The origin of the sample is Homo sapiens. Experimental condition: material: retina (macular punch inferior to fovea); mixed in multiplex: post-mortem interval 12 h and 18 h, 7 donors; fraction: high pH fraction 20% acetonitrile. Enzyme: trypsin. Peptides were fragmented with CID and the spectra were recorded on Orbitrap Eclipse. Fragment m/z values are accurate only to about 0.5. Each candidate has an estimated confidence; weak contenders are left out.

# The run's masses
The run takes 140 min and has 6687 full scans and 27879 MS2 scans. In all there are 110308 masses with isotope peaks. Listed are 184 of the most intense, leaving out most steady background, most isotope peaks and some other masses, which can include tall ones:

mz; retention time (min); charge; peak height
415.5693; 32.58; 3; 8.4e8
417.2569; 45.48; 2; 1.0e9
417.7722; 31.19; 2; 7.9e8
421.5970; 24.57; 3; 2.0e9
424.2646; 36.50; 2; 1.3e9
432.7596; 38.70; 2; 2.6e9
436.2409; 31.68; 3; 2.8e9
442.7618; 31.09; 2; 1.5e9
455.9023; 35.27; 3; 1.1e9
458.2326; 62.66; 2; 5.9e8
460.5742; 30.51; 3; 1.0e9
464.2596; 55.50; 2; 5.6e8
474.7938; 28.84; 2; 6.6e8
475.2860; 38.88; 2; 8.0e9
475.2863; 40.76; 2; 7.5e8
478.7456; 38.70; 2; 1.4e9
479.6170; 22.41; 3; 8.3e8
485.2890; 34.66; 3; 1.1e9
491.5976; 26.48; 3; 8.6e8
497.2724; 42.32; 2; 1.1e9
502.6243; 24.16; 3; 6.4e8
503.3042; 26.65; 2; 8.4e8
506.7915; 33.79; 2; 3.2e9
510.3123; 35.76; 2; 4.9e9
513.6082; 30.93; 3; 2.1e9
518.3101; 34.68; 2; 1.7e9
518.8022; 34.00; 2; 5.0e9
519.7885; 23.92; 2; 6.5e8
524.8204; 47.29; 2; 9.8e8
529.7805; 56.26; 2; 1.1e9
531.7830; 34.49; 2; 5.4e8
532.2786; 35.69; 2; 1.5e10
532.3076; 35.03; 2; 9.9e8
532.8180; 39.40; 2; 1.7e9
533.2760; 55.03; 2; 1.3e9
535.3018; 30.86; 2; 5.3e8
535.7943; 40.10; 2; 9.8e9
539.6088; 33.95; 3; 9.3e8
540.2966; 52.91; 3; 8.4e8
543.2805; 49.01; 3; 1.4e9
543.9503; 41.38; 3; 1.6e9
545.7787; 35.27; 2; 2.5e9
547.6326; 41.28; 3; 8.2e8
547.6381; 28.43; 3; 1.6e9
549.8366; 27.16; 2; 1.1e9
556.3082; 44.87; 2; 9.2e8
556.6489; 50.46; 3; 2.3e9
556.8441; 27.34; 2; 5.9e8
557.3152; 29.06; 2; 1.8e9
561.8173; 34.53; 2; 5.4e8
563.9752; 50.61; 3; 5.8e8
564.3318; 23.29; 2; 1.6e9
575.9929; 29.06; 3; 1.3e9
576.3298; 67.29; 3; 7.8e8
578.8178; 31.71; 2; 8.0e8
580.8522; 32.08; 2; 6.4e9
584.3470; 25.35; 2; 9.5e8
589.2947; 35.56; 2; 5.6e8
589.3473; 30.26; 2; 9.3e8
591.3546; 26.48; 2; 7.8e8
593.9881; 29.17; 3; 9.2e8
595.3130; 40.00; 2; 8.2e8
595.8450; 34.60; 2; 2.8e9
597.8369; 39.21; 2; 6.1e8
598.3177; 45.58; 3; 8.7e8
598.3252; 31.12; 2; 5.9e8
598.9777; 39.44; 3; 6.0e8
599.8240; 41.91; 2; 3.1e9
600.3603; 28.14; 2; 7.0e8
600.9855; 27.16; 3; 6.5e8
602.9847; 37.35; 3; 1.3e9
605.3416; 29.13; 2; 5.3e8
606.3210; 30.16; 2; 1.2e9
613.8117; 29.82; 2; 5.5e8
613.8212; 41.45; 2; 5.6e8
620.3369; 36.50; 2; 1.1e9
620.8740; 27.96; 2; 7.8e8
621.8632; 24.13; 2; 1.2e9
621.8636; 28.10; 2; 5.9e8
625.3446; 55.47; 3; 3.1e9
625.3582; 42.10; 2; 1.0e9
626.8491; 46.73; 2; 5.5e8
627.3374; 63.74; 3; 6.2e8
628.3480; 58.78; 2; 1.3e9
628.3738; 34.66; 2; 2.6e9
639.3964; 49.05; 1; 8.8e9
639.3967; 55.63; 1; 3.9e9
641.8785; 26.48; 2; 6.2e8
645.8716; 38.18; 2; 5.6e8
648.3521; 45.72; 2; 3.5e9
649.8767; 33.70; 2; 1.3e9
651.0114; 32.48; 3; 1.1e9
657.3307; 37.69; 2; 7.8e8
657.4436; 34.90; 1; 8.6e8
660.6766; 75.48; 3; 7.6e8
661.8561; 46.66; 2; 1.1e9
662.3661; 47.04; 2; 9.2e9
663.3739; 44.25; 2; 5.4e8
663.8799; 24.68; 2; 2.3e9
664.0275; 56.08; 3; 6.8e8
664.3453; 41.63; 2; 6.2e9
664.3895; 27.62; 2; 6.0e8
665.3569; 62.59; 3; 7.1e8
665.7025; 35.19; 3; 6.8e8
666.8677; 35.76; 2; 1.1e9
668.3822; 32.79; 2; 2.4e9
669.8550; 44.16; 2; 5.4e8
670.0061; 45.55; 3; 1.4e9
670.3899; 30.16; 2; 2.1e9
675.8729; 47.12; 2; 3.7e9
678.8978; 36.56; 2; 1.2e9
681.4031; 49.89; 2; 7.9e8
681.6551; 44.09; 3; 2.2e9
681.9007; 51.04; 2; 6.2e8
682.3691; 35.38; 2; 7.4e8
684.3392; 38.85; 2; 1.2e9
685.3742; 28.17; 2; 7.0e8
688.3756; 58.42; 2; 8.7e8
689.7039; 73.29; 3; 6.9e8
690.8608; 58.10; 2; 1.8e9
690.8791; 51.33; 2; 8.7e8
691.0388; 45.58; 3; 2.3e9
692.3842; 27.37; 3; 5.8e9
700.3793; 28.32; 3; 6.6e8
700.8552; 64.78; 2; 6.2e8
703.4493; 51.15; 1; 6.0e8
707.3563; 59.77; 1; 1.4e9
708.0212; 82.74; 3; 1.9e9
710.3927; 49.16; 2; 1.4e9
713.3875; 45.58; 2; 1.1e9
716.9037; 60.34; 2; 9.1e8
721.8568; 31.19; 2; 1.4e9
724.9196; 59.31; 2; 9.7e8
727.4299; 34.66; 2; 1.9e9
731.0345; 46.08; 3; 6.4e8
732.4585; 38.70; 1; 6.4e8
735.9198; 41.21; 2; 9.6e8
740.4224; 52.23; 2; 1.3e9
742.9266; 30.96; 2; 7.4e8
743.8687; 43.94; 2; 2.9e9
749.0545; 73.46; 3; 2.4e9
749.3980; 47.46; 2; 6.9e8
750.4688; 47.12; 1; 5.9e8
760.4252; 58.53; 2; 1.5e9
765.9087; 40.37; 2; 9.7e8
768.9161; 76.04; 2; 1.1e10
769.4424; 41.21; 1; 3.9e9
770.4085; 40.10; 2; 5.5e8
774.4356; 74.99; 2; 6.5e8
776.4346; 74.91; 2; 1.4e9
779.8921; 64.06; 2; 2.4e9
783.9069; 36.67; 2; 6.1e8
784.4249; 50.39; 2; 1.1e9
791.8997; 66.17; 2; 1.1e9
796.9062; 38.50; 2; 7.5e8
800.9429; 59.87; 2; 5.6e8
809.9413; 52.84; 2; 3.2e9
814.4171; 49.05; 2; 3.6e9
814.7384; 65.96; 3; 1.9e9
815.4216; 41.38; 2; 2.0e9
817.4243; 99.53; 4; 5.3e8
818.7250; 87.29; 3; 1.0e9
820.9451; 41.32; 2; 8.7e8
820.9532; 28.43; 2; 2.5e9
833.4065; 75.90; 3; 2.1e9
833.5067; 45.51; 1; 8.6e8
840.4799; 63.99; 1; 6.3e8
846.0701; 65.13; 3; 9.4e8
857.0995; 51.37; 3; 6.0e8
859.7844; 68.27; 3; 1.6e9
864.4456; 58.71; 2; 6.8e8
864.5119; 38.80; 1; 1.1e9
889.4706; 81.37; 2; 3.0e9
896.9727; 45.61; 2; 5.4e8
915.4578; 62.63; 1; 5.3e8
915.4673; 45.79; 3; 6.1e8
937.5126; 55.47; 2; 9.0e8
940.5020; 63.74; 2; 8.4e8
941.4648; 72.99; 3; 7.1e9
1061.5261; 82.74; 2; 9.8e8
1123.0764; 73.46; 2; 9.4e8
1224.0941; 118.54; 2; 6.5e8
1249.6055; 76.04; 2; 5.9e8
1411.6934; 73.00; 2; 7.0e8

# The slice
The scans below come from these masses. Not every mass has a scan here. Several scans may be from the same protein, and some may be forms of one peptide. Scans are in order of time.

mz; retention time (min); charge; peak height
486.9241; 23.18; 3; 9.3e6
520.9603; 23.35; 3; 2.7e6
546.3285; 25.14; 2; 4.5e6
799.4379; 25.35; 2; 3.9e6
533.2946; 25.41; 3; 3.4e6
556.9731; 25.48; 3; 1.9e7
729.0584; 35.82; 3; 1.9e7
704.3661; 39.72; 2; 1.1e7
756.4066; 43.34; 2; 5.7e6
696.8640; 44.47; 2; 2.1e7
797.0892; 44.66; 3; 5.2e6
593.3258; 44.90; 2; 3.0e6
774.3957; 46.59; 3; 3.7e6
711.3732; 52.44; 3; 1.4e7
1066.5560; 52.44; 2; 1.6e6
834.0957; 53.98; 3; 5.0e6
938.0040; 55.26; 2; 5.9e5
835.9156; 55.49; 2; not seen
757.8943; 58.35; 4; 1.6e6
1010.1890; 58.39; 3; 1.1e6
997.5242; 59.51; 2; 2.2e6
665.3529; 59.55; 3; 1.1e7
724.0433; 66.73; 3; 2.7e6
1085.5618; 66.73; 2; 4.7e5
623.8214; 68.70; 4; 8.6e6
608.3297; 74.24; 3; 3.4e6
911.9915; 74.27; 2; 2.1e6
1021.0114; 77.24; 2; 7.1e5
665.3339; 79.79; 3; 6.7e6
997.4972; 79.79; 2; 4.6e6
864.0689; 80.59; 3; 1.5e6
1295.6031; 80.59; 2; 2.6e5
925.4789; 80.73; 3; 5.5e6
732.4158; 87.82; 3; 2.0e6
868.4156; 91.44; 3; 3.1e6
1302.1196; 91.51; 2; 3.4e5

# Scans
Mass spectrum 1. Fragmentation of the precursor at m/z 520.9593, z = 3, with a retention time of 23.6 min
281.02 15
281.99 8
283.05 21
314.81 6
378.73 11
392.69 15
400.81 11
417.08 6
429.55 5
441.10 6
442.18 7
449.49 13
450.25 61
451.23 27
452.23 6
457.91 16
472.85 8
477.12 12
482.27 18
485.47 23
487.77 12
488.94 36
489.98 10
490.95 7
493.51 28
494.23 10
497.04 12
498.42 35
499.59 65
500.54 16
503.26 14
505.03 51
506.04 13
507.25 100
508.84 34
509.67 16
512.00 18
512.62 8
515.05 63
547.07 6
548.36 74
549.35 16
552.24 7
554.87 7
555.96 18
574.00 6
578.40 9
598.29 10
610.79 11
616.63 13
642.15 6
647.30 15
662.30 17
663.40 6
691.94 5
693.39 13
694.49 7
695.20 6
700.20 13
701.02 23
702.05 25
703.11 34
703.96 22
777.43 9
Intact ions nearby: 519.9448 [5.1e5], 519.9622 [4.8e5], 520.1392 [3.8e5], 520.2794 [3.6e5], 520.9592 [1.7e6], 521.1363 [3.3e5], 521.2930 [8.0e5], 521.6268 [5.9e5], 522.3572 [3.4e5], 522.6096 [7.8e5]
Assignments:
- b4++, 392.69
- b5++, 450.25
- y5++, 457.91
- b6-H2O++, 498.42
- b6++, 507.25
- y2+, 548.36
- y2+ iso1, 549.35
- b7++, 555.96
- b3+, 647.30
- y3+, 662.30
- y3+ iso1, 663.40
- y4+, 777.43
Sequence: (tmtpro)-VQN(deam)HDNPK(tmtpro), probability 0.85; or (tmtpro)-VQ(deam)NHDNPK(tmtpro), probability 0.10
These differ only in where the modification sits.
From: Iron-sulfur clusters transporter ABCB7, mitochondrial (ABCB7, O75027)

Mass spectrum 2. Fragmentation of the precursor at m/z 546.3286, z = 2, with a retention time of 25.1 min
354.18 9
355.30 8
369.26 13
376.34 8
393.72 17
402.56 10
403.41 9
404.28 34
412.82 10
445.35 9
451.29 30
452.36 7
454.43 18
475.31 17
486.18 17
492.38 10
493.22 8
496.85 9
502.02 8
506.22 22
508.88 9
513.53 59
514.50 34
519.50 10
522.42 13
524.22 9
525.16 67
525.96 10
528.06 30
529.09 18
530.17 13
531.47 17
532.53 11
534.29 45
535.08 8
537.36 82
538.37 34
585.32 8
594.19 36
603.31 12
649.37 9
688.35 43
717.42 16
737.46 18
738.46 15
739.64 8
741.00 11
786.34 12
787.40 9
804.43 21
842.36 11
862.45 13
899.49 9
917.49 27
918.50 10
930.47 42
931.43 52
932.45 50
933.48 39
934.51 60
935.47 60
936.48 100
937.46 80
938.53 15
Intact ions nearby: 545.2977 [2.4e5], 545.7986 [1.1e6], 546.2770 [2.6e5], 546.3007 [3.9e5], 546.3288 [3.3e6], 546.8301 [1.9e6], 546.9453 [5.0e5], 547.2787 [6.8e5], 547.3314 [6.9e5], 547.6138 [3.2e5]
Assignments:
- a1+, 376.34
- b1+, 404.28
- b2+, 475.31
- precursor-H2O++, 537.36
- b3-H2O+, 585.32
- b3+, 603.31
- y6+, 688.35
- b4+, 717.42
- b5-H2O+, 786.34
- b5+, 804.43
- b6-H2O+, 899.49
- b6+, 917.49
- b6+ iso1, 918.50
Sequence: (tmtpro)-VAQNSIR, probability 0.90
From: Iron-sulfur clusters transporter ABCB7, mitochondrial (ABCB7, O75027)

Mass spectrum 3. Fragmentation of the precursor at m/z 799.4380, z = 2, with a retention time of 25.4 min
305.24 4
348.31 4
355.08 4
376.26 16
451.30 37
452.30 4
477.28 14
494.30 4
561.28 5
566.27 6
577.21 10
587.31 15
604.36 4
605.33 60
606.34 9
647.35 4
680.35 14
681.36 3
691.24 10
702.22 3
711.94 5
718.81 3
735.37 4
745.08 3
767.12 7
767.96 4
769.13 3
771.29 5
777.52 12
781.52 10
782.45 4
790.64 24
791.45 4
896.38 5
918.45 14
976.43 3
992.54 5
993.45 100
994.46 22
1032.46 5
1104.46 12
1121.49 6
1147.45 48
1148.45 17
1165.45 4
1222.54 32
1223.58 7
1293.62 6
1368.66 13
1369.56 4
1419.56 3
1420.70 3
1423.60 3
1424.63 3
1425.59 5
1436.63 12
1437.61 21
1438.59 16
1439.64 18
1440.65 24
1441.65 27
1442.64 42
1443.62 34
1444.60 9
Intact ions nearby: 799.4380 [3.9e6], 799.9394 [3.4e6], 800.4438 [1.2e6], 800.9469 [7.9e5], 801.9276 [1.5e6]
Assignments:
- a1+, 348.31
- b1+, 376.26
- y1+, 451.30
- y1+ iso1, 452.30
- b2+, 477.28
- y7++, 561.28
- y2+, 566.27
- a3+, 577.21
- b3-H2O+, 587.31
- b3+, 605.33
- b3+ iso1, 606.34
- y3+, 680.35
- y3+ iso1, 681.36
- precursor-H2O++, 790.64
- y5+, 896.38
- b6+, 918.45
- y6-NH3+, 976.43
- y6+, 993.45
- y6+ iso1, 994.46
- b7+, 1032.46
- y7-NH3+, 1104.46
- y7+, 1121.49
- b8+, 1147.45
- b8+ iso1, 1148.45
- y8+, 1222.54
- y8+ iso1, 1223.58
Sequence: (tmtpro)-ATQPSENDK(tmtpro), probability 0.99
From: A-kinase anchor protein 9 (AKAP9, Q99996)

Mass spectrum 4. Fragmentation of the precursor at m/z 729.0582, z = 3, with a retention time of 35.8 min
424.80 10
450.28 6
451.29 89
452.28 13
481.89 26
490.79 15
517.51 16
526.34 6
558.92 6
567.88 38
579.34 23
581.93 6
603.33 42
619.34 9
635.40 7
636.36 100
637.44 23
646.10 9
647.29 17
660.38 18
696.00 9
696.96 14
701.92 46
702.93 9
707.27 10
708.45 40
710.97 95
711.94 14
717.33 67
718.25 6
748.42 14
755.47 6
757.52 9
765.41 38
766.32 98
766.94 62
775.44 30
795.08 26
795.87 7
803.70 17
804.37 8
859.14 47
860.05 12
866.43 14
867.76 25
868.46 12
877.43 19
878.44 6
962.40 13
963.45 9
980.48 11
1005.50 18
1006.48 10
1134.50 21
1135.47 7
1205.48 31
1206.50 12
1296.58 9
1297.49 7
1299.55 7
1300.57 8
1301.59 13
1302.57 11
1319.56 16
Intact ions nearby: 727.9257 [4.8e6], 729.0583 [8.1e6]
Assignments:
- y1+, 451.29
- y1+ iso1, 452.28
- y6++, 490.79
- y7++, 526.34
- b7-H2O++, 558.92
- b7++, 567.88
- y2+, 579.34
- y8-H2O++, 581.93
- b8++, 603.33
- a3+ or y3-NH3+, 619.34
- y3+, 636.36
- y3+ iso1, 637.44
- b3+, 647.29
- b9++, 660.38
- b10-H2O++, 701.92
- b10++, 710.97
- b4+, 748.42
- y4+, 765.41
- b11-H2O++, 766.32
- b11++, 775.44
- b12-H2O++, 795.08
- b12++, 803.70
- b13-H2O++, 859.14
- y5+, 866.43
- b13++, 867.76
- b5+, 877.43
- b5+ iso1, 878.44
- y6+, 980.48
- b6+, 1005.50
- b6+ iso1, 1006.48
- b7+, 1134.50
- b7+ iso1, 1135.47
- b8+, 1205.48
- b8+ iso1, 1206.50
- b9-H2O+, 1301.59
- b9-H2O+ iso1, 1302.57
- b9+, 1319.56
Sequence: (tmtpro)-TLQTEQEANTEGQK(tmtpro), probability 0.99
From: A-kinase anchor protein 9 (AKAP9, Q99996)

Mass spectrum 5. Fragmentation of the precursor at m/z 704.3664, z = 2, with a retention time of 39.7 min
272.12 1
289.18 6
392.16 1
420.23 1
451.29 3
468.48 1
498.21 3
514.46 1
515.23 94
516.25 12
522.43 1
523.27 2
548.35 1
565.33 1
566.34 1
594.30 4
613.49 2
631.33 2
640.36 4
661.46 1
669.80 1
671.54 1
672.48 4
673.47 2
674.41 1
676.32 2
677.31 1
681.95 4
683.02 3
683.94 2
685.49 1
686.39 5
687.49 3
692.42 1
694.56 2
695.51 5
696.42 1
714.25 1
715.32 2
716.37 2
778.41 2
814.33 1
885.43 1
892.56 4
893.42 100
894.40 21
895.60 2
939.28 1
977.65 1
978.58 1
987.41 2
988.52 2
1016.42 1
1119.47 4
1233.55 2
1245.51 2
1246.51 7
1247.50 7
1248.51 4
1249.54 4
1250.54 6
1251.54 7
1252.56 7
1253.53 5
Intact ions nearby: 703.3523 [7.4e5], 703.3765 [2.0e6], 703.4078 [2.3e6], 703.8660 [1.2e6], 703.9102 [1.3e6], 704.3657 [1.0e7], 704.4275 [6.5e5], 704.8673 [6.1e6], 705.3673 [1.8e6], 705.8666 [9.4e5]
Assignments:
- y2+, 289.18
- y4-NH3+, 498.21
- y4+, 515.23
- y4+ iso1, 516.25
- b3+, 594.30
- precursor-H2O++, 695.51
- b5+, 778.41
- b6+, 893.42
- b6+ iso1, 894.40
- b8+, 1119.47
Sequence: (tmtpro)-SMALADPENR, probability 0.99
From: Beta-1-syntrophin (SNTB1, Q13884)

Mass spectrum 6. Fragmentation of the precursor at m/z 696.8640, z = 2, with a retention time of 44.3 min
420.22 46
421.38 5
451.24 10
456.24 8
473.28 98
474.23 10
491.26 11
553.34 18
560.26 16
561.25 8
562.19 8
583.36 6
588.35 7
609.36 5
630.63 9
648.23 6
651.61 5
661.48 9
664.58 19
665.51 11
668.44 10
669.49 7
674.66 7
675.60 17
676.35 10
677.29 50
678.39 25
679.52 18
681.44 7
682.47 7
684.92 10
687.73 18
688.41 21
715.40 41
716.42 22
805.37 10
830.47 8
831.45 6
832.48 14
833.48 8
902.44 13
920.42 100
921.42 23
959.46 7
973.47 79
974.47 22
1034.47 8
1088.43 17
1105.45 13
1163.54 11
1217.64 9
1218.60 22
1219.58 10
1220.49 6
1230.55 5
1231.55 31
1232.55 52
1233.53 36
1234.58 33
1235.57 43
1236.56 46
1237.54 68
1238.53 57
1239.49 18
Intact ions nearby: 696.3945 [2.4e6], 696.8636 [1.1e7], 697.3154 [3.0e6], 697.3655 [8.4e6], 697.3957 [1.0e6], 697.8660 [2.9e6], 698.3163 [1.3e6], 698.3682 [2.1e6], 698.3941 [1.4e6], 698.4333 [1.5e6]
Assignments:
- b1+, 420.22
- b1+ iso1, 421.38
- y4-NH3+, 456.24
- y4+, 473.28
- y4+ iso1, 474.23
- b2+, 491.26
- y5+, 588.35
- b3+, 677.29
- b3+ iso1, 678.39
- precursor-H2O++, 687.73
- b4+, 805.37
- y7+, 902.44
- b5+, 920.42
- b5+ iso1, 921.42
- y8+, 973.47
- y8+ iso1, 974.47
- b6+, 1034.47
- b7-NH3+, 1088.43
- b7+, 1105.45
- b8+, 1218.60
- b8+ iso1, 1219.58
Sequence: (tmtpro)-DAWQDNALR, probability 0.99
From: Microtubule-actin cross-linking factor 1, isoforms 1/2/3/4/5 (MACF1, Q9UPN3)

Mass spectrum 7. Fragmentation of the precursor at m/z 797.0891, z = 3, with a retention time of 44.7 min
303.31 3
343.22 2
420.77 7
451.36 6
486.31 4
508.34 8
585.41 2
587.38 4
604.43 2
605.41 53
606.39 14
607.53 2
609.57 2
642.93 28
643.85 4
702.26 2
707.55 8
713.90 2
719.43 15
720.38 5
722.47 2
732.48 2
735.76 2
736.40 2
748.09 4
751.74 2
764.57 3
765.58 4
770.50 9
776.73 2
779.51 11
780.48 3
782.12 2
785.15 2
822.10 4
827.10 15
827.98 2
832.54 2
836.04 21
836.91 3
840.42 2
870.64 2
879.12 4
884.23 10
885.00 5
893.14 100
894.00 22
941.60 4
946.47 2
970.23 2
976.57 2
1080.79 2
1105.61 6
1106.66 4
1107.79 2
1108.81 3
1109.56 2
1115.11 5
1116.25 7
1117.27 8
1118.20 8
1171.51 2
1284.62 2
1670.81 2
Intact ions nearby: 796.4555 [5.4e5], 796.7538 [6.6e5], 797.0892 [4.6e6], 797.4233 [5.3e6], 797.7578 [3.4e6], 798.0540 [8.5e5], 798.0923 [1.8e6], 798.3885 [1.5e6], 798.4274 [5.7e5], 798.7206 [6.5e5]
Assignments:
- y3++, 303.31
- b4++, 420.77
- y1+, 451.36
- y2+, 508.34
- b7++, 585.41
- y3-H2O+, 587.38
- y3+, 605.41
- y3+ iso1, 606.39
- b8++, 642.93
- b9++, 707.55
- y4+, 719.43
- y4+ iso1, 720.38
- b10++, 735.76
- b11-H2O++, 770.50
- b11++, 779.51
- b12-H2O++, 827.10
- y5+, 832.54
- b12++, 836.04
- b4+, 840.42
- b13-H2O++ or b13-NH3++, 884.23
- b13++, 893.14
- b15++, 970.23
- y7+, 976.57
- y8+, 1105.61
- y8+ iso1, 1106.66
- b8+, 1284.62
- b12+, 1670.81
Sequence: (tmtpro)-TRYDTEVDEGSLNPGK(tmtpro), probability 0.99
From: Hexokinase HKDC1 (HKDC1, Q2TB90)

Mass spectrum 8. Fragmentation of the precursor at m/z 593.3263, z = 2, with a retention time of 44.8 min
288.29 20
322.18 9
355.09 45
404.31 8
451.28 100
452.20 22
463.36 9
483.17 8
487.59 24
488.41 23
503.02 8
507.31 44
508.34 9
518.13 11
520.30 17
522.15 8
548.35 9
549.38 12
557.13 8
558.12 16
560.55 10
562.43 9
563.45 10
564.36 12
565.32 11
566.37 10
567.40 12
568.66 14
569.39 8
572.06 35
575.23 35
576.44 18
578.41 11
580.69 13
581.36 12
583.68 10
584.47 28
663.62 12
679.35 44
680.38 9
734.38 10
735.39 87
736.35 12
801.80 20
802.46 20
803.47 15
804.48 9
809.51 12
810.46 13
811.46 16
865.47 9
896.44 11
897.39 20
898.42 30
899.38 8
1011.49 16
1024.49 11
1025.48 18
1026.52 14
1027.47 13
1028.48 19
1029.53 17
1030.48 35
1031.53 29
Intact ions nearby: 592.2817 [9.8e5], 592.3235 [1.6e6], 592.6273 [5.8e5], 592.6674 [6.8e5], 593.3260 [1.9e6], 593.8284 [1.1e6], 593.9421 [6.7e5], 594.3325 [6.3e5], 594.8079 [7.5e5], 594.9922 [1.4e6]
Assignments:
- y2+, 288.29
- y3+, 451.28
- y3+ iso1, 452.20
- b2+, 507.31
- b2+ iso1, 508.34
- precursor-H2O++, 584.47
- y5+, 679.35
- y5+ iso1, 680.38
- b4+, 735.39
- b4+ iso1, 736.35
- b5+, 898.42
- b5+ iso1, 899.38
- b6+, 1011.49
Sequence: (tmtpro)-SDLDYIR, probability 0.95
From: A-kinase anchor protein 9 (AKAP9, Q99996)

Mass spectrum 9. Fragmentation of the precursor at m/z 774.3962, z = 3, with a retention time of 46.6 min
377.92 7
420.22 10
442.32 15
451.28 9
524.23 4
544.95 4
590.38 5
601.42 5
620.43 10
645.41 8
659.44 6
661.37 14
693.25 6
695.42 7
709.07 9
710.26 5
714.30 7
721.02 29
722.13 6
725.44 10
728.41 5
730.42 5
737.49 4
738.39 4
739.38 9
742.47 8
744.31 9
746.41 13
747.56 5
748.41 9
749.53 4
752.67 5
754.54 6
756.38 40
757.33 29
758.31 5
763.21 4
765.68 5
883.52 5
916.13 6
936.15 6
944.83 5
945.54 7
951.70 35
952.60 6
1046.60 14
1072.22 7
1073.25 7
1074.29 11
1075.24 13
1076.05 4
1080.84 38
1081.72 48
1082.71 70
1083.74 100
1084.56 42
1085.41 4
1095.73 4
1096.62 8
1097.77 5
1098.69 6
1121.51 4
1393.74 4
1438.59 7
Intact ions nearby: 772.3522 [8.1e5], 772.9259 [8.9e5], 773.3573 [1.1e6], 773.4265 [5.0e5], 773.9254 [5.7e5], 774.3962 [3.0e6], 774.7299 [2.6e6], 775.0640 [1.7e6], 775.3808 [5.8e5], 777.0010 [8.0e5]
Assignments:
- y3++, 377.92
- b1+, 420.22
- y4++, 442.32
- y1+, 451.28
- y2-NH3+, 590.38
- y7++, 620.43
- y3-NH3+, 737.49
- y3+, 754.54
- y4+, 883.52
- y12++, 916.13
- y13++, 951.70
- b7+, 1082.71
- b10+, 1438.59
Sequence: (tmtpro)-DASSC(cam)QEQLDEFRK(tmtpro), probability 0.99
From: Microtubule-actin cross-linking factor 1, isoforms 1/2/3/4/5 (MACF1, Q9UPN3)

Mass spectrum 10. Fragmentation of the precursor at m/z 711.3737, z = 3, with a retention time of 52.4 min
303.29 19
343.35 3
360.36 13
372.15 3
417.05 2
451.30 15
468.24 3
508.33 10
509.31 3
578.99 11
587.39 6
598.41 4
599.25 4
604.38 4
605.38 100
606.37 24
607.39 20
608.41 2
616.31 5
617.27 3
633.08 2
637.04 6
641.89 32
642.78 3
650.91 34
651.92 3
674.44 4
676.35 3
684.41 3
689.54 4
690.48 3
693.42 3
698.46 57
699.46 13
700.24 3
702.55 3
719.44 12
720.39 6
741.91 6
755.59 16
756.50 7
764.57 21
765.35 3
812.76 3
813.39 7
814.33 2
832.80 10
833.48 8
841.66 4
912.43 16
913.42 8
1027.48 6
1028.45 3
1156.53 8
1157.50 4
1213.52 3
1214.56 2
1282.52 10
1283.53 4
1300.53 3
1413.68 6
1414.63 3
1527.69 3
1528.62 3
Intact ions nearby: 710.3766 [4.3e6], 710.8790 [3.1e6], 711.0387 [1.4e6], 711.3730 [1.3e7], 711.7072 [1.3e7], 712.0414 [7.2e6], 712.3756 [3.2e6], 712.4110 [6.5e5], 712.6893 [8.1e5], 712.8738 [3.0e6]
Against scan 7, the neutral mass is about 257.15 Da lighter. The peaks in common include that scan's y1+, y2+, y3+, y3++ and y4+. Moved by the same mass, divided by the ion's charge: scan 7's b8+ to 1027.48 (b6+ here), b9++ to 578.99 (b7++ here), b11++ to 650.91 (b9++ here), b12+ to 1413.68 (b10+ here), b13++ to 764.57 (b11++ here).
Assignments:
- y3++, 303.29
- y4++, 360.36
- y1+, 451.30
- b1+, 468.24
- y2+, 508.33
- y2+ iso1, 509.31
- b7++, 578.99
- y3-H2O+, 587.39
- b8-H2O++, 598.41
- y3+, 605.38
- y3+ iso1, 606.37
- b9-H2O++, 641.89
- b9++, 650.91
- b3+, 684.41
- b10-H2O++, 698.46
- y4+, 719.44
- y4+ iso1, 720.39
- b11-H2O++, 755.59
- b11++, 764.57
- b4+, 813.39
- b4+ iso1, 814.33
- y13++ or b13-H2O++, 832.80
- b5+, 912.43
- b5+ iso1, 913.42
- b6+, 1027.48
- b6+ iso1, 1028.45
- b7+, 1156.53
- b7+ iso1, 1157.50
- b8+, 1213.52
- b8+ iso1, 1214.56
- b9-H2O+, 1282.52
- b9-H2O+ iso1, 1283.53
- b9+, 1300.53
- b10+, 1413.68
- b10+ iso1, 1414.63
- b11+, 1527.69
- b11+ iso1, 1528.62
Sequence: (tmtpro)-YDTEVDEGSLNPGK(tmtpro), probability 0.99
From: Hexokinase HKDC1 (HKDC1, Q2TB90)

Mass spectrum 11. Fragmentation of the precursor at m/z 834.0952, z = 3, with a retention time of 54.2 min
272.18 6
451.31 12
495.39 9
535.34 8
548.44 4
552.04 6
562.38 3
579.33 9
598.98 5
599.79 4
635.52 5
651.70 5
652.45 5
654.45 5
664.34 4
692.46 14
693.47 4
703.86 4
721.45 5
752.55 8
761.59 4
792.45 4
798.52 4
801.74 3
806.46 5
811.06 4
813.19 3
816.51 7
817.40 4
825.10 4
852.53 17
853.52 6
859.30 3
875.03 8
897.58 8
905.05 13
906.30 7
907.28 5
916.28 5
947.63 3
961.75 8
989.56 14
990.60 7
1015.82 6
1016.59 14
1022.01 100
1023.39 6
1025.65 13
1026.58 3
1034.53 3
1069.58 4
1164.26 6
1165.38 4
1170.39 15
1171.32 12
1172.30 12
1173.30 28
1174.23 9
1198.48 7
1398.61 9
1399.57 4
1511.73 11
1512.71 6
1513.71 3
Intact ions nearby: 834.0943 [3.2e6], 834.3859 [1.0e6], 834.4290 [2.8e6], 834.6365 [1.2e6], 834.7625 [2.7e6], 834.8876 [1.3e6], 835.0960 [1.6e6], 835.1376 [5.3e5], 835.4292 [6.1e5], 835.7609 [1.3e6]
Assignments:
- y1+, 451.31
- y5++, 495.39
- b2+, 535.34
- y2-NH3+, 562.38
- y2+, 579.33
- b8++, 635.52
- b3+, 664.34
- y3+, 692.46
- y3+ iso1, 693.47
- b4+, 792.45
- b11++, 825.10
- y4+, 852.53
- y4+ iso1, 853.52
- b12++, 905.05
- b5+, 906.30
- b5+ iso1, 907.28
- y5+, 989.56
- y5+ iso1, 990.60
- b14-H2O++, 1016.59
- b14++, 1025.65
- b6+, 1069.58
- b7+, 1198.48
- b9+, 1398.61
- b9+ iso1, 1399.57
- b10+, 1511.73
- b10+ iso1, 1512.71
Sequence: (tmtpro)-ETEQNYEAEIHC(cam)LQK(tmtpro), probability 0.99
From: A-kinase anchor protein 9 (AKAP9, Q99996)

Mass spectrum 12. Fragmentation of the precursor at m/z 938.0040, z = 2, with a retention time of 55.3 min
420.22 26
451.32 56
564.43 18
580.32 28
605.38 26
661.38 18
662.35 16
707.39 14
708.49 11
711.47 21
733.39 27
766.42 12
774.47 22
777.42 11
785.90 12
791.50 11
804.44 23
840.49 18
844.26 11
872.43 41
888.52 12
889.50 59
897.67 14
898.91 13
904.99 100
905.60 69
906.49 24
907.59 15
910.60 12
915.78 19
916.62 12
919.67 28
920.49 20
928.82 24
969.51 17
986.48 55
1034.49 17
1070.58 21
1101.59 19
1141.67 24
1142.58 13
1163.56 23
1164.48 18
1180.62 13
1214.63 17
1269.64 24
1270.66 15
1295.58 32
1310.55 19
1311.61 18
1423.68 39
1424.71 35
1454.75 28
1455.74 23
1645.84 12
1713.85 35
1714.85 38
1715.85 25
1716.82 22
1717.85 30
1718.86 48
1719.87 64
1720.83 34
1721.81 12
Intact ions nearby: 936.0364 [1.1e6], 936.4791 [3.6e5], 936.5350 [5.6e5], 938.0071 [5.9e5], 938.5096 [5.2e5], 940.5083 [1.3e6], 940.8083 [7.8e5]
Assignments:
- y1+, 451.32
- y2+, 580.32
- b4+, 661.38
- y4+, 766.42
- b5+, 774.47
- b6+, 889.50
- precursor-H2O++, 928.82
- y6-NH3+, 969.51
- y6+, 986.48
- y7+, 1101.59
- b9+, 1180.62
- y8+, 1214.63
- b10+, 1295.58
Sequence: (tmtpro)-AEGVIDGYADEK(tmtpro), probability 0.99
From: A-kinase anchor protein 9 (AKAP9, Q99996)

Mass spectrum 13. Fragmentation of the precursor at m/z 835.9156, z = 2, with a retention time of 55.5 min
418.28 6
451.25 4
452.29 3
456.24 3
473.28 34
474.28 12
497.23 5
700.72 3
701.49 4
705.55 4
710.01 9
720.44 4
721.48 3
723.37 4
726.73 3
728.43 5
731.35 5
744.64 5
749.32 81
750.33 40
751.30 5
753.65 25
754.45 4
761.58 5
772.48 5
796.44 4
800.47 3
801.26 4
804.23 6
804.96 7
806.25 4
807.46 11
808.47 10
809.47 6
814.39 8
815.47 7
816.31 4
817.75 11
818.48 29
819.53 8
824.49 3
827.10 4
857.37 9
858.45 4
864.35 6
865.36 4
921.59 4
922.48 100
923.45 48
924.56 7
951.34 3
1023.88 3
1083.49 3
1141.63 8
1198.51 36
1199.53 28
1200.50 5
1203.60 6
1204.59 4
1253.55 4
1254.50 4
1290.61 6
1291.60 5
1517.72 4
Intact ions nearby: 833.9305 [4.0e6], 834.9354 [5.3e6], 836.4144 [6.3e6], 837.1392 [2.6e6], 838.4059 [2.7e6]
Assignments:
- b1+, 418.28
- y4-NH3+, 451.25
- b5+, 720.44
- y7-H2O+, 731.35
- y7+, 749.32
- y7+ iso1, 750.33
- b6+, 807.46
- y8+, 864.35
- y8+ iso1, 865.36
- b7+, 922.48
- b7+ iso1, 923.45
- y9+, 951.34
- b10+, 1203.60
- b10+ iso1, 1204.59
- y13+, 1253.55
- y13+ iso1, 1254.50
- b11+, 1290.61
- b11+ iso1, 1291.60
Sequence: (tmtpro)-LGGSTSDPPSSQSF, probability 0.85
From: Beta-1-syntrophin (SNTB1, Q13884)

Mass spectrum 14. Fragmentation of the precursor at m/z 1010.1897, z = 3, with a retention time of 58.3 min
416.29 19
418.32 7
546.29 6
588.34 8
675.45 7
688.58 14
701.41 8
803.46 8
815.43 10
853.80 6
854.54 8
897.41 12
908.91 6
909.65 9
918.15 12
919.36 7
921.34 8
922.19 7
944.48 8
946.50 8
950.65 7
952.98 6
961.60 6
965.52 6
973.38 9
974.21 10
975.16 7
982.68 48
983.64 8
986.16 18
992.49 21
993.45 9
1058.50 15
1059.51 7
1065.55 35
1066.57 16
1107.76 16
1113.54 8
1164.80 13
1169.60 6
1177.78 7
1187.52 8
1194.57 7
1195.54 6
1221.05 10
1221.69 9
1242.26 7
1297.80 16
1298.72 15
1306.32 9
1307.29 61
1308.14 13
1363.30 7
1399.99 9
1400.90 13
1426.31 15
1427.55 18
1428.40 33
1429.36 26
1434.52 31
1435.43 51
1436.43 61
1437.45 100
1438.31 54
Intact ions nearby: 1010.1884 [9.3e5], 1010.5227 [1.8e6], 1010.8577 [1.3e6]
Assignments:
- y3+, 416.29
- b1+, 418.32
- b2+, 546.29
- y5+, 588.34
- b3+, 675.45
- y6+, 701.41
- b4+, 803.46
- y7+, 815.43
- y13++, 918.15
- b10++, 921.34
- y8+, 944.48
- b5+, 950.65
- y14++, 982.68
- b11++, 986.16
- y9+, 1058.50
- y9+ iso1, 1059.51
- b6+, 1065.55
- b6+ iso1, 1066.57
- b13++, 1107.76
- y16++, 1113.54
- b14++, 1164.80
- y17++, 1177.78
- y10+, 1187.52
- b7+, 1194.57
- b7+ iso1, 1195.54
- b15++, 1221.05
- y18++, 1242.26
- y19++, 1306.32
- b17++, 1307.29
- b19++, 1427.55
Sequence: (tmtpro)-LQEQFDEQSK(tmtpro)ENENIGDQLR, probability 0.99
From: Golgin subfamily B member 1 (GOLGB1, Q14789)

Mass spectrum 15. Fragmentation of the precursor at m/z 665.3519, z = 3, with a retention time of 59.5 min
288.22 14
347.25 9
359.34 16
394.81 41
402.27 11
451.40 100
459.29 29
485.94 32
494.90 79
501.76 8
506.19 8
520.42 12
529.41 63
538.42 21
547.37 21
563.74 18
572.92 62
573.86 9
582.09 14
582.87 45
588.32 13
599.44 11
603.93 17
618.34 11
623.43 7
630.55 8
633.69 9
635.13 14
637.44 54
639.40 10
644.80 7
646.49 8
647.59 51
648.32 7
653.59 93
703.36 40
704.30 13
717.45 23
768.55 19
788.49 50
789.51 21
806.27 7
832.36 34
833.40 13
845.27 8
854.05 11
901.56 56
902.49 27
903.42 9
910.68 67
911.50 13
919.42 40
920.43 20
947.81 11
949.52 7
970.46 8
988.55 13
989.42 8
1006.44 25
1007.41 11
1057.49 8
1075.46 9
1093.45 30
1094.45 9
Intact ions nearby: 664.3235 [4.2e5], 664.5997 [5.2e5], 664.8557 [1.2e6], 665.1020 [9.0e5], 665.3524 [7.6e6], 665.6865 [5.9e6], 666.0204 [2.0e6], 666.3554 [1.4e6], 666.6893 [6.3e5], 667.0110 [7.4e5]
Assignments:
- y2+, 288.22
- y3+, 402.27
- b6++ or y8-H2O++, 451.40
- y4+, 459.29
- y9-H2O++ or b7++, 494.90
- b8-H2O++, 529.41
- b8++ or y10-H2O++, 538.42
- y10++, 547.37
- b9-H2O++, 572.92
- b9++, 582.09
- y5+, 588.32
- y11++, 603.93
- b3+, 618.34
- y12-H2O++, 630.55
- b10-H2O++, 637.44
- y12++, 639.40
- b10++, 646.49
- y6+, 703.36
- y6+ iso1, 704.30
- b4+, 717.45
- b12++, 768.55
- b5+, 788.49
- b5+ iso1, 789.51
- y7+, 832.36
- y7+ iso1, 833.40
- b14++, 854.05
- b6+, 901.56
- b6+ iso1, 902.49
- b15++, 910.68
- y8+, 919.42
- y8+ iso1, 920.43
- b7-H2O+, 970.46
- b7+, 988.55
- b7+ iso1, 989.42
- y9+, 1006.44
- y9+ iso1, 1007.41
- y10+, 1093.45
- y10+ iso1, 1094.45
Sequence: (tmtpro)-AELVAISSSEDEGNLR, probability 0.99
From: Microtubule-actin cross-linking factor 1, isoforms 1/2/3/4/5 (MACF1, Q9UPN3)

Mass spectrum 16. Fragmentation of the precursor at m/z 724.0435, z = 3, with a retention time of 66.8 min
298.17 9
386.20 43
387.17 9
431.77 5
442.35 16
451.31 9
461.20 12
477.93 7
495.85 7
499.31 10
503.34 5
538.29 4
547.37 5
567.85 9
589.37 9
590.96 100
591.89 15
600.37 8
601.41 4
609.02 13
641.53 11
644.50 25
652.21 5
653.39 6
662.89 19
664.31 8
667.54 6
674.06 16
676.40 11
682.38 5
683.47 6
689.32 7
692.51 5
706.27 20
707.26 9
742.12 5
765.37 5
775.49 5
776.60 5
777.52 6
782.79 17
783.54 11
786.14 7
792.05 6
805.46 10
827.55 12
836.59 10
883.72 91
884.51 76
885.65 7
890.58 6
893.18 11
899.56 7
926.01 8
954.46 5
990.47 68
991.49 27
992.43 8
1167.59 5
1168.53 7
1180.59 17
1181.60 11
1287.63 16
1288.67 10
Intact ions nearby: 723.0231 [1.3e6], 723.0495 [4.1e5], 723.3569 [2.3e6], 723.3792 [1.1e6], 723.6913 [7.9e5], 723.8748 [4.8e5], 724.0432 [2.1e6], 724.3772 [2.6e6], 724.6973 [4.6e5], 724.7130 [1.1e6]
Assignments:
- y4+, 386.20
- y4+ iso1, 387.17
- y8++, 442.35
- y9++, 477.93
- y5+, 499.31
- b2+, 547.37
- y11++, 590.96
- y6+, 600.37
- b8++, 609.02
- b9++, 644.50
- b3+, 676.40
- y13++, 683.47
- b4+, 805.46
- b12-H2O++, 827.55
- b12++, 836.59
- b13-H2O++ or y8+, 883.72
- b13++, 893.18
- y9+, 954.46
- b6+, 990.47
- b6+ iso1, 991.49
- y11+, 1180.59
- y11+ iso1, 1181.60
- b9+, 1287.63
- b9+ iso1, 1288.67
Sequence: (tmtpro)-EIEEGQPEAPWTLPGGR, probability 0.99
From: Protein scribble homolog (SCRIB, Q14160)

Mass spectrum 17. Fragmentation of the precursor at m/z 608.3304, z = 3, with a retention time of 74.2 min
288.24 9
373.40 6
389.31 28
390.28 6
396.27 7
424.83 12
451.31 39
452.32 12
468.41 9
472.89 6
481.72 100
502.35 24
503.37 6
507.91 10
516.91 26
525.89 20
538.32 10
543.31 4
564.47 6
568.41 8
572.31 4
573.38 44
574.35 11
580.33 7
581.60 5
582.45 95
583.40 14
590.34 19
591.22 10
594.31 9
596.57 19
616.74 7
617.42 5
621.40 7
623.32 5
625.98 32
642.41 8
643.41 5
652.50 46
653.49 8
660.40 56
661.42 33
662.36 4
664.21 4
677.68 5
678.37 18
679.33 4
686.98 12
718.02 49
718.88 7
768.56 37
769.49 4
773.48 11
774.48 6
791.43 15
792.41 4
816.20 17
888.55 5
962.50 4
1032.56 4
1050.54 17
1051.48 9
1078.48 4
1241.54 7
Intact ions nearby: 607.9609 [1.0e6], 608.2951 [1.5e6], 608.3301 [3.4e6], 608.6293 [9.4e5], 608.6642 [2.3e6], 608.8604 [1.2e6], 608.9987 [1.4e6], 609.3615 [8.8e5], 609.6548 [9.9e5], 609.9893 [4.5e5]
Assignments:
- y2+, 288.24
- y3+, 389.31
- y3+ iso1, 390.28
- b5++, 424.83
- b6++, 468.41
- y4+, 502.35
- y4+ iso1, 503.37
- y10-H2O++, 507.91
- y10++ or b7-H2O++, 516.91
- b7++, 525.89
- y11-H2O++, 564.47
- y5+, 573.38
- y5+ iso1, 574.35
- b8++, 582.45
- b9++, 625.98
- y6-H2O+, 642.41
- b10-H2O++, 652.50
- y6+, 660.40
- b3+, 678.37
- b3+ iso1, 679.33
- b11++, 718.02
- b12++, 768.56
- y7+, 773.48
- y7+ iso1, 774.48
- b4+, 791.43
- b4+ iso1, 792.41
- b13-H2O++, 816.20
- y8+, 888.55
- y10+, 1032.56
- b7+, 1050.54
- b7+ iso1, 1051.48
Sequence: (tmtpro)-EDELGSDISALTLR, probability 0.99
From: A-kinase anchor protein 9 (AKAP9, Q99996)

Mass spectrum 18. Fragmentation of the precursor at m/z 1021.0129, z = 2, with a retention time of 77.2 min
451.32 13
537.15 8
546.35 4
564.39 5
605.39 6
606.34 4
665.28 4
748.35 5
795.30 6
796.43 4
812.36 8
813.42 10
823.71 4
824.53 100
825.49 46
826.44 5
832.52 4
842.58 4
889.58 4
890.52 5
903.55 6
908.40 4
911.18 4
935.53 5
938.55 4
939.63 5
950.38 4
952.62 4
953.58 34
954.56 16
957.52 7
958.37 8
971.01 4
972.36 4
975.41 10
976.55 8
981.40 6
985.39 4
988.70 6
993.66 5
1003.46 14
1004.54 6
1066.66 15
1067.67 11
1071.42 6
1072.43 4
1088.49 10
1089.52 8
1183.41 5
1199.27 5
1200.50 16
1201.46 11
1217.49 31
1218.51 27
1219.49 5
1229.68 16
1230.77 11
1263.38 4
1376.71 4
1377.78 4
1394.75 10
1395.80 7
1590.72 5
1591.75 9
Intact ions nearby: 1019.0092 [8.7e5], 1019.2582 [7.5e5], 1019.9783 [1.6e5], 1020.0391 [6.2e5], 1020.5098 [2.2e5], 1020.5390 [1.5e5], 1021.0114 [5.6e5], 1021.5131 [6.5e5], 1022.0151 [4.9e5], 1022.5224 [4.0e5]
Assignments:
- y1+, 451.32
- y2-H2O+, 546.35
- y2+, 564.39
- b5+, 665.28
- b6-NH3+, 795.30
- b6-NH3+ iso1, 796.43
- b6+, 812.36
- y4+, 824.53
- y4+ iso1, 825.49
- y5-H2O+, 935.53
- y12++, 939.63
- y5+, 953.58
- y5+ iso1, 954.56
- b7-H2O+, 957.52
- b7-NH3+, 958.37
- b7+, 975.41
- y6+, 1066.66
- y6+ iso1, 1067.67
- b8-NH3+, 1071.42
- b8-NH3+ iso1, 1072.43
- b8+, 1088.49
- b8+ iso1, 1089.52
- b9-NH3+, 1200.50
- b9-NH3+ iso1, 1201.46
- b9+, 1217.49
- b9+ iso1, 1218.51
- y7+, 1229.68
- y7+ iso1, 1230.77
- y8+, 1376.71
- b12+, 1590.72
Sequence: YEEENFYLEPYLK(tmtpro), probability 0.99
From: Cytochrome b-c1 complex subunit 7 (UQCRB, P14927)

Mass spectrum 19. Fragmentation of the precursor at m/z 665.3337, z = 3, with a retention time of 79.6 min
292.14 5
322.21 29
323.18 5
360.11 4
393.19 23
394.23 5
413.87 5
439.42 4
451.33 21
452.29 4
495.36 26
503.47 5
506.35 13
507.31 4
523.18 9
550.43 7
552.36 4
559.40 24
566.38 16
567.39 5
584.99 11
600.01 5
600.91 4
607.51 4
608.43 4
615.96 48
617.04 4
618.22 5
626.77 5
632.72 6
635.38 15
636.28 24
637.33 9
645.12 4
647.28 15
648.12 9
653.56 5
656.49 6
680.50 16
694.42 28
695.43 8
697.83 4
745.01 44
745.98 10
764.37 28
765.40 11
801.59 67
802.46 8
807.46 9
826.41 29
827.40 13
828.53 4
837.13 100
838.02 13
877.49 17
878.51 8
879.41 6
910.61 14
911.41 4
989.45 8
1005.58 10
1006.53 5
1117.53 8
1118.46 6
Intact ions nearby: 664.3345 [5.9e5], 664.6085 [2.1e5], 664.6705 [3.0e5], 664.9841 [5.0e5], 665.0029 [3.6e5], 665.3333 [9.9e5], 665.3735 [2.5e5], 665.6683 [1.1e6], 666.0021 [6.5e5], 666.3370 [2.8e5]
Assignments:
- y2+, 322.21
- y3+, 393.19
- y3+ iso1, 394.23
- y7++, 439.42
- y8++, 503.47
- y4+, 506.35
- y4+ iso1, 507.31
- b6-H2O++, 550.43
- b6++, 559.40
- y9++, 584.99
- b7++, 615.96
- y5+, 635.38
- b8++, 680.50
- b9++, 745.01
- y6+, 764.37
- y6+ iso1, 765.40
- b10++, 801.59
- b4+, 826.41
- b4+ iso1, 827.40
- b11++, 837.13
- y7+, 877.49
- y7+ iso1, 878.51
- b12++, 910.61
- b5+, 989.45
- y8+, 1005.58
- y8+ iso1, 1006.53
- b6+, 1117.53
- b6+ iso1, 1118.46
Sequence: (tmtpro)-DENYYQLEELAFR, probability 0.99
From: Microtubule-actin cross-linking factor 1, isoforms 1/2/3/4/5 (MACF1, Q9UPN3)

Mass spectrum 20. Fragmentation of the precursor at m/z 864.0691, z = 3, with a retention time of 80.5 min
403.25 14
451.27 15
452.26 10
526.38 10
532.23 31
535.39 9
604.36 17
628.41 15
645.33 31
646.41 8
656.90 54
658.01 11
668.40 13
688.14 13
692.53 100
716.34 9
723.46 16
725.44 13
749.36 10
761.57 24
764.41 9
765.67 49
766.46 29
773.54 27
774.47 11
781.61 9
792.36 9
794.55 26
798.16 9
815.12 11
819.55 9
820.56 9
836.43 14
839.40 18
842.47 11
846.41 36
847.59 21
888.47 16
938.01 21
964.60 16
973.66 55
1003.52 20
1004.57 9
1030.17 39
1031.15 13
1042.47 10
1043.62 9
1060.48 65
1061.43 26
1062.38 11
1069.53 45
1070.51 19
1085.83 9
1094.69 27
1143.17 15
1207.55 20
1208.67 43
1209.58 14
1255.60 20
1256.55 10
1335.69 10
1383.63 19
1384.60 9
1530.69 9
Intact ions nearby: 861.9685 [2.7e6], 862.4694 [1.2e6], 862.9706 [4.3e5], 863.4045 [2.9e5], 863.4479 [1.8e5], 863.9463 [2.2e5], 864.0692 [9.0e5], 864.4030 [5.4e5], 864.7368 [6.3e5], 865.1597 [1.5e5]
Assignments:
- y3+, 403.25
- y4+, 532.23
- y11++, 604.36
- b7++ or y5-NH3+, 628.41
- y5+, 645.33
- y5+ iso1, 646.41
- b8++, 656.90
- y13++, 668.40
- b9++, 692.53
- y6+, 716.34
- b3+, 725.44
- y14++, 761.57
- b10++, 765.67
- y7+, 773.54
- y7+ iso1, 774.47
- b11++, 794.55
- b4+, 839.40
- y8+, 888.47
- b14++, 938.01
- b15-H2O++, 964.60
- b15++, 973.66
- y9+, 1003.52
- y9+ iso1, 1004.57
- b16++, 1030.17
- y10-H2O+, 1042.47
- y10+, 1060.48
- y10+ iso1, 1061.43
- b6+, 1069.53
- b6+ iso1, 1070.51
- b17++, 1094.69
- b18-H2O++, 1143.17
- y11+, 1207.55
- b19++, 1208.67
- b7+, 1255.60
- b7+ iso1, 1256.55
- y13+, 1335.69
- b9+, 1383.63
- b9+ iso1, 1384.60
- b10+, 1530.69
Sequence: (tmtpro)-M(ox)C(cam)INTEWGAFGDDGALEDIR, probability 0.99
From: Hexokinase HKDC1 (HKDC1, Q2TB90)

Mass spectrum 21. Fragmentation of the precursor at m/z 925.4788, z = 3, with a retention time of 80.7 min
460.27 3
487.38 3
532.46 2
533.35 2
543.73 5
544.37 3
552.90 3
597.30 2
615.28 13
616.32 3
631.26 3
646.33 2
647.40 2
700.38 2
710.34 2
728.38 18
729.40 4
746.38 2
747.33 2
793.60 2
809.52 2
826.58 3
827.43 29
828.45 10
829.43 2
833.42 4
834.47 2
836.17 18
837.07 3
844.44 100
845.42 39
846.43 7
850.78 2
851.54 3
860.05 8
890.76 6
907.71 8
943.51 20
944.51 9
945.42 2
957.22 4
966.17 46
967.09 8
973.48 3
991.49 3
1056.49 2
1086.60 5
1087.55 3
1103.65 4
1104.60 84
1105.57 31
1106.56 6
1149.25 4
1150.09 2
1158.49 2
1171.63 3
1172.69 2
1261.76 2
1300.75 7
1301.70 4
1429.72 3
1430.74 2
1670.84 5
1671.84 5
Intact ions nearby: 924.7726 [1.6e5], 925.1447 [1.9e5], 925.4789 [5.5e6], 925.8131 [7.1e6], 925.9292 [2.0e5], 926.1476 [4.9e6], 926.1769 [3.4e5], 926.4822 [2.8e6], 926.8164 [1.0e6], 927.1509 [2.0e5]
Assignments:
- y4+, 460.27
- b2+, 533.35
- y5+, 646.33
- b3+, 647.40
- b5+, 833.42
- b5+ iso1, 834.47
- y15++, 836.17
- y7+, 844.44
- y7+ iso1, 845.42
- b14++, 860.05
- y8+, 943.51
- y8+ iso1, 944.51
- b16++, 966.17
- b7-H2O+, 973.48
- b7+, 991.49
- b8-H2O+, 1086.60
- b8+, 1104.60
- b8+ iso1, 1105.57
- b19-H2O++, 1149.25
- y10+, 1171.63
- y10+ iso1, 1172.69
- b10+, 1300.75
- b10+ iso1, 1301.70
- b11+, 1429.72
- b11+ iso1, 1430.74
- y15+, 1670.84
- y15+ iso1, 1671.84
Sequence: (tmtpro)-VENGEGTIPVESSDIVPTWDGIR, probability 0.99
From: Double-stranded RNA-specific adenosine deaminase (ADAR, P55265)

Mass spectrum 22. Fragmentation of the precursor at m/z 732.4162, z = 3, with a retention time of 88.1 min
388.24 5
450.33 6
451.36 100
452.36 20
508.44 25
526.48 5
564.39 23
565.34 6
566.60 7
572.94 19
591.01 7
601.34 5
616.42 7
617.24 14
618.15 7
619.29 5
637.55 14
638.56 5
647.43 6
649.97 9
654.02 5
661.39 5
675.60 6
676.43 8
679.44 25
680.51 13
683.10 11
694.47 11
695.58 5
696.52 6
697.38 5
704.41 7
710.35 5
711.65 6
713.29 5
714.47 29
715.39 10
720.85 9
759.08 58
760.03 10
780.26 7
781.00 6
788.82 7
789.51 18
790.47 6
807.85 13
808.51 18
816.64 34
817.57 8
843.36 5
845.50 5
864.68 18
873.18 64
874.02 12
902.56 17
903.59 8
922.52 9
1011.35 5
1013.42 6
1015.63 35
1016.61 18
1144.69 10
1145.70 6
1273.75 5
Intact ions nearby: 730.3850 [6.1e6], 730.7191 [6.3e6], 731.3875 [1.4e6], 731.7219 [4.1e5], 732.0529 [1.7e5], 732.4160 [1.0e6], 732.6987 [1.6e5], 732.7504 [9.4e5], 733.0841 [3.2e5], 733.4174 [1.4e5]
Assignments:
- y1+, 451.36
- y1+ iso1, 452.36
- b6++, 508.44
- y6++, 526.48
- y2+, 564.39
- y2+ iso1, 565.34
- b7++, 572.94
- y7++, 591.01
- b8++, 637.55
- y8++, 647.43
- y3-H2O+, 661.39
- b3+, 676.43
- y3+, 679.44
- y3+ iso1, 680.51
- b9++, 694.47
- b10++, 759.08
- b4+, 789.51
- y4+, 808.51
- b11++, 816.64
- b12++, 873.18
- b5+, 902.56
- b5+ iso1, 903.59
- y5+, 922.52
- b6+, 1015.63
- b6+ iso1, 1016.61
- b7+, 1144.69
- b7+ iso1, 1145.70
- b8+, 1273.75
Sequence: (tmtpro)-EIEILIEENEDLK(tmtpro), probability 0.99
From: A-kinase anchor protein 9 (AKAP9, Q99996)

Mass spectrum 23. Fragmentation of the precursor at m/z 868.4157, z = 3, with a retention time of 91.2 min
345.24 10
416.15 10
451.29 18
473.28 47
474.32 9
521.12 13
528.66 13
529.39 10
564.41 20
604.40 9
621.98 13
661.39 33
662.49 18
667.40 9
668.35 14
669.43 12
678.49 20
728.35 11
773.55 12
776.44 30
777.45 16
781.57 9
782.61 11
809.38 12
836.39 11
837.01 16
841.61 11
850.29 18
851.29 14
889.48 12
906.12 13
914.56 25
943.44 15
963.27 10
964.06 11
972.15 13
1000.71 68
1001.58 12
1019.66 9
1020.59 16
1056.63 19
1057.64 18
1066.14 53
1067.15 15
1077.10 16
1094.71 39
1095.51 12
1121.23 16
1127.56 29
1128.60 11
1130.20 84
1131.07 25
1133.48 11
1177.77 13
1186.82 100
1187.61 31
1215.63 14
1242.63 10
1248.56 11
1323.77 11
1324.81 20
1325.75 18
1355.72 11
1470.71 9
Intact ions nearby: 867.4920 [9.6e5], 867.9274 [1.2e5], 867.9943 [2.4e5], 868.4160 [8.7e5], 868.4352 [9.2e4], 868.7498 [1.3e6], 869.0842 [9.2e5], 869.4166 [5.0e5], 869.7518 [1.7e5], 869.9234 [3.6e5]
Assignments:
- y3+, 345.24
- y5+, 473.28
- y5+ iso1, 474.32
- y6+, 604.40
- y7+, 661.39
- y7+ iso1, 662.49
- b3+, 728.35
- y8+, 776.44
- y8+ iso1, 777.45
- y9+, 889.48
- b13++, 914.56
- b5+, 943.44
- b14++, 972.15
- b15++, 1000.71
- b6+, 1056.63
- b16++, 1066.14
- b17++, 1094.71
- b18-H2O++, 1121.23
- b7+, 1127.56
- b7+ iso1, 1128.60
- b18++, 1130.20
- y11+, 1133.48
- b19-H2O++, 1177.77
- b19++, 1186.82
- b8+, 1242.63
- y12+, 1248.56
- b9+, 1355.72
- b10+, 1470.71
Sequence: (tmtpro)-EM(ox)FSQLADLDDELDGMGAIGR, probability 0.99
From: Microtubule-actin cross-linking factor 1, isoforms 1/2/3/4/5 (MACF1, Q9UPN3)

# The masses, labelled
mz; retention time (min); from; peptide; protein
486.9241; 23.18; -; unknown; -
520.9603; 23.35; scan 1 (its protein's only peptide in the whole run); (tmtpro)-VQN(deam)HDNPK(tmtpro) (site uncertain); ABCB7 (rests on one peptide)
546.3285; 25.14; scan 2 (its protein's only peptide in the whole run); (tmtpro)-VAQNSIR; ABCB7 (rests on one peptide)
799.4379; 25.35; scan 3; (tmtpro)-ATQPSENDK(tmtpro); AKAP9
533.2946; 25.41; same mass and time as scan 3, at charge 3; (tmtpro)-ATQPSENDK(tmtpro); AKAP9
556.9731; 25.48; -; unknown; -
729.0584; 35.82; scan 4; (tmtpro)-TLQTEQEANTEGQK(tmtpro); AKAP9
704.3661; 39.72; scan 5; (tmtpro)-SMALADPENR; SNTB1
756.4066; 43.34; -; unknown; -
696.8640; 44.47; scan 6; (tmtpro)-DAWQDNALR; MACF1
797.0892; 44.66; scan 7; (tmtpro)-TRYDTEVDEGSLNPGK(tmtpro); HKDC1
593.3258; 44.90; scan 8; (tmtpro)-SDLDYIR; AKAP9
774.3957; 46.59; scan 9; (tmtpro)-DASSC(cam)QEQLDEFRK(tmtpro); MACF1
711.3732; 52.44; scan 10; (tmtpro)-YDTEVDEGSLNPGK(tmtpro); HKDC1
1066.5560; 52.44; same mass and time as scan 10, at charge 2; (tmtpro)-YDTEVDEGSLNPGK(tmtpro); HKDC1
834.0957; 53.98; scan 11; (tmtpro)-ETEQNYEAEIHC(cam)LQK(tmtpro); AKAP9
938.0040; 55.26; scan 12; (tmtpro)-AEGVIDGYADEK(tmtpro); AKAP9
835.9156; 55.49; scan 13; (tmtpro)-LGGSTSDPPSSQSF; SNTB1
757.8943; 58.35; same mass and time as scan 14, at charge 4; (tmtpro)-LQEQFDEQSK(tmtpro)ENENIGDQLR; GOLGB1
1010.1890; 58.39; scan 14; (tmtpro)-LQEQFDEQSK(tmtpro)ENENIGDQLR; GOLGB1
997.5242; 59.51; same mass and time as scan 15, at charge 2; (tmtpro)-AELVAISSSEDEGNLR; MACF1
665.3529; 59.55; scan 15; (tmtpro)-AELVAISSSEDEGNLR; MACF1
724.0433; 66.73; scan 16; (tmtpro)-EIEEGQPEAPWTLPGGR; SCRIB
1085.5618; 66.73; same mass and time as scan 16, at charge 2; (tmtpro)-EIEEGQPEAPWTLPGGR; SCRIB
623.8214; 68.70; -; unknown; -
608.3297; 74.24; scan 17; (tmtpro)-EDELGSDISALTLR; AKAP9
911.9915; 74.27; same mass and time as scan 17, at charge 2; (tmtpro)-EDELGSDISALTLR; AKAP9
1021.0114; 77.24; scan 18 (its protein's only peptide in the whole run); YEEENFYLEPYLK(tmtpro); UQCRB (rests on one peptide)
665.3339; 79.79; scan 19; (tmtpro)-DENYYQLEELAFR; MACF1
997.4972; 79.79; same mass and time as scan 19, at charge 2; (tmtpro)-DENYYQLEELAFR; MACF1
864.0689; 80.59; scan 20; (tmtpro)-M(ox)C(cam)INTEWGAFGDDGALEDIR; HKDC1
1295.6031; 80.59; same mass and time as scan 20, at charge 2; (tmtpro)-M(ox)C(cam)INTEWGAFGDDGALEDIR; HKDC1
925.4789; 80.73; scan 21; (tmtpro)-VENGEGTIPVESSDIVPTWDGIR; ADAR
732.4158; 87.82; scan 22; (tmtpro)-EIEILIEENEDLK(tmtpro); AKAP9
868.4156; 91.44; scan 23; (tmtpro)-EM(ox)FSQLADLDDELDGMGAIGR; MACF1
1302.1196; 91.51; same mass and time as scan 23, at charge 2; (tmtpro)-EM(ox)FSQLADLDDELDGMGAIGR; MACF1

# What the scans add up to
- Scans 1 and 2: 2 peptides of Iron-sulfur clusters transporter ABCB7, mitochondrial (ABCB7, O75027). These scans cover residues 217-223 and 712-719 of its 752 residues.
- Scans 3, 4, 8, 11, 12, 17 and 22: 7 peptides of A-kinase anchor protein 9 (AKAP9, Q99996). These scans cover residues 821-833, 1086-1094, 1356-1370, 1920-1931, 2594-2607, 3390-3403 and 3835-3841 of its 3907 residues.
- Scans 5 and 13: 2 peptides of Beta-1-syntrophin (SNTB1, Q13884). These scans cover residues 222-235 and 254-263 of its 538 residues.
- Scans 6, 9, 15, 19 and 23: 5 peptides of Microtubule-actin cross-linking factor 1, isoforms 1/2/3/4/5 (MACF1, Q9UPN3). These scans cover residues 496-508, 572-587, 1082-1090, 4321-4334 and 5135-5155 of its 7388 residues.
- Scans 7, 10 and 20: 3 peptides of Hexokinase HKDC1 (HKDC1, Q2TB90). These scans cover residues 255-274 and 722-737 of its 917 residues.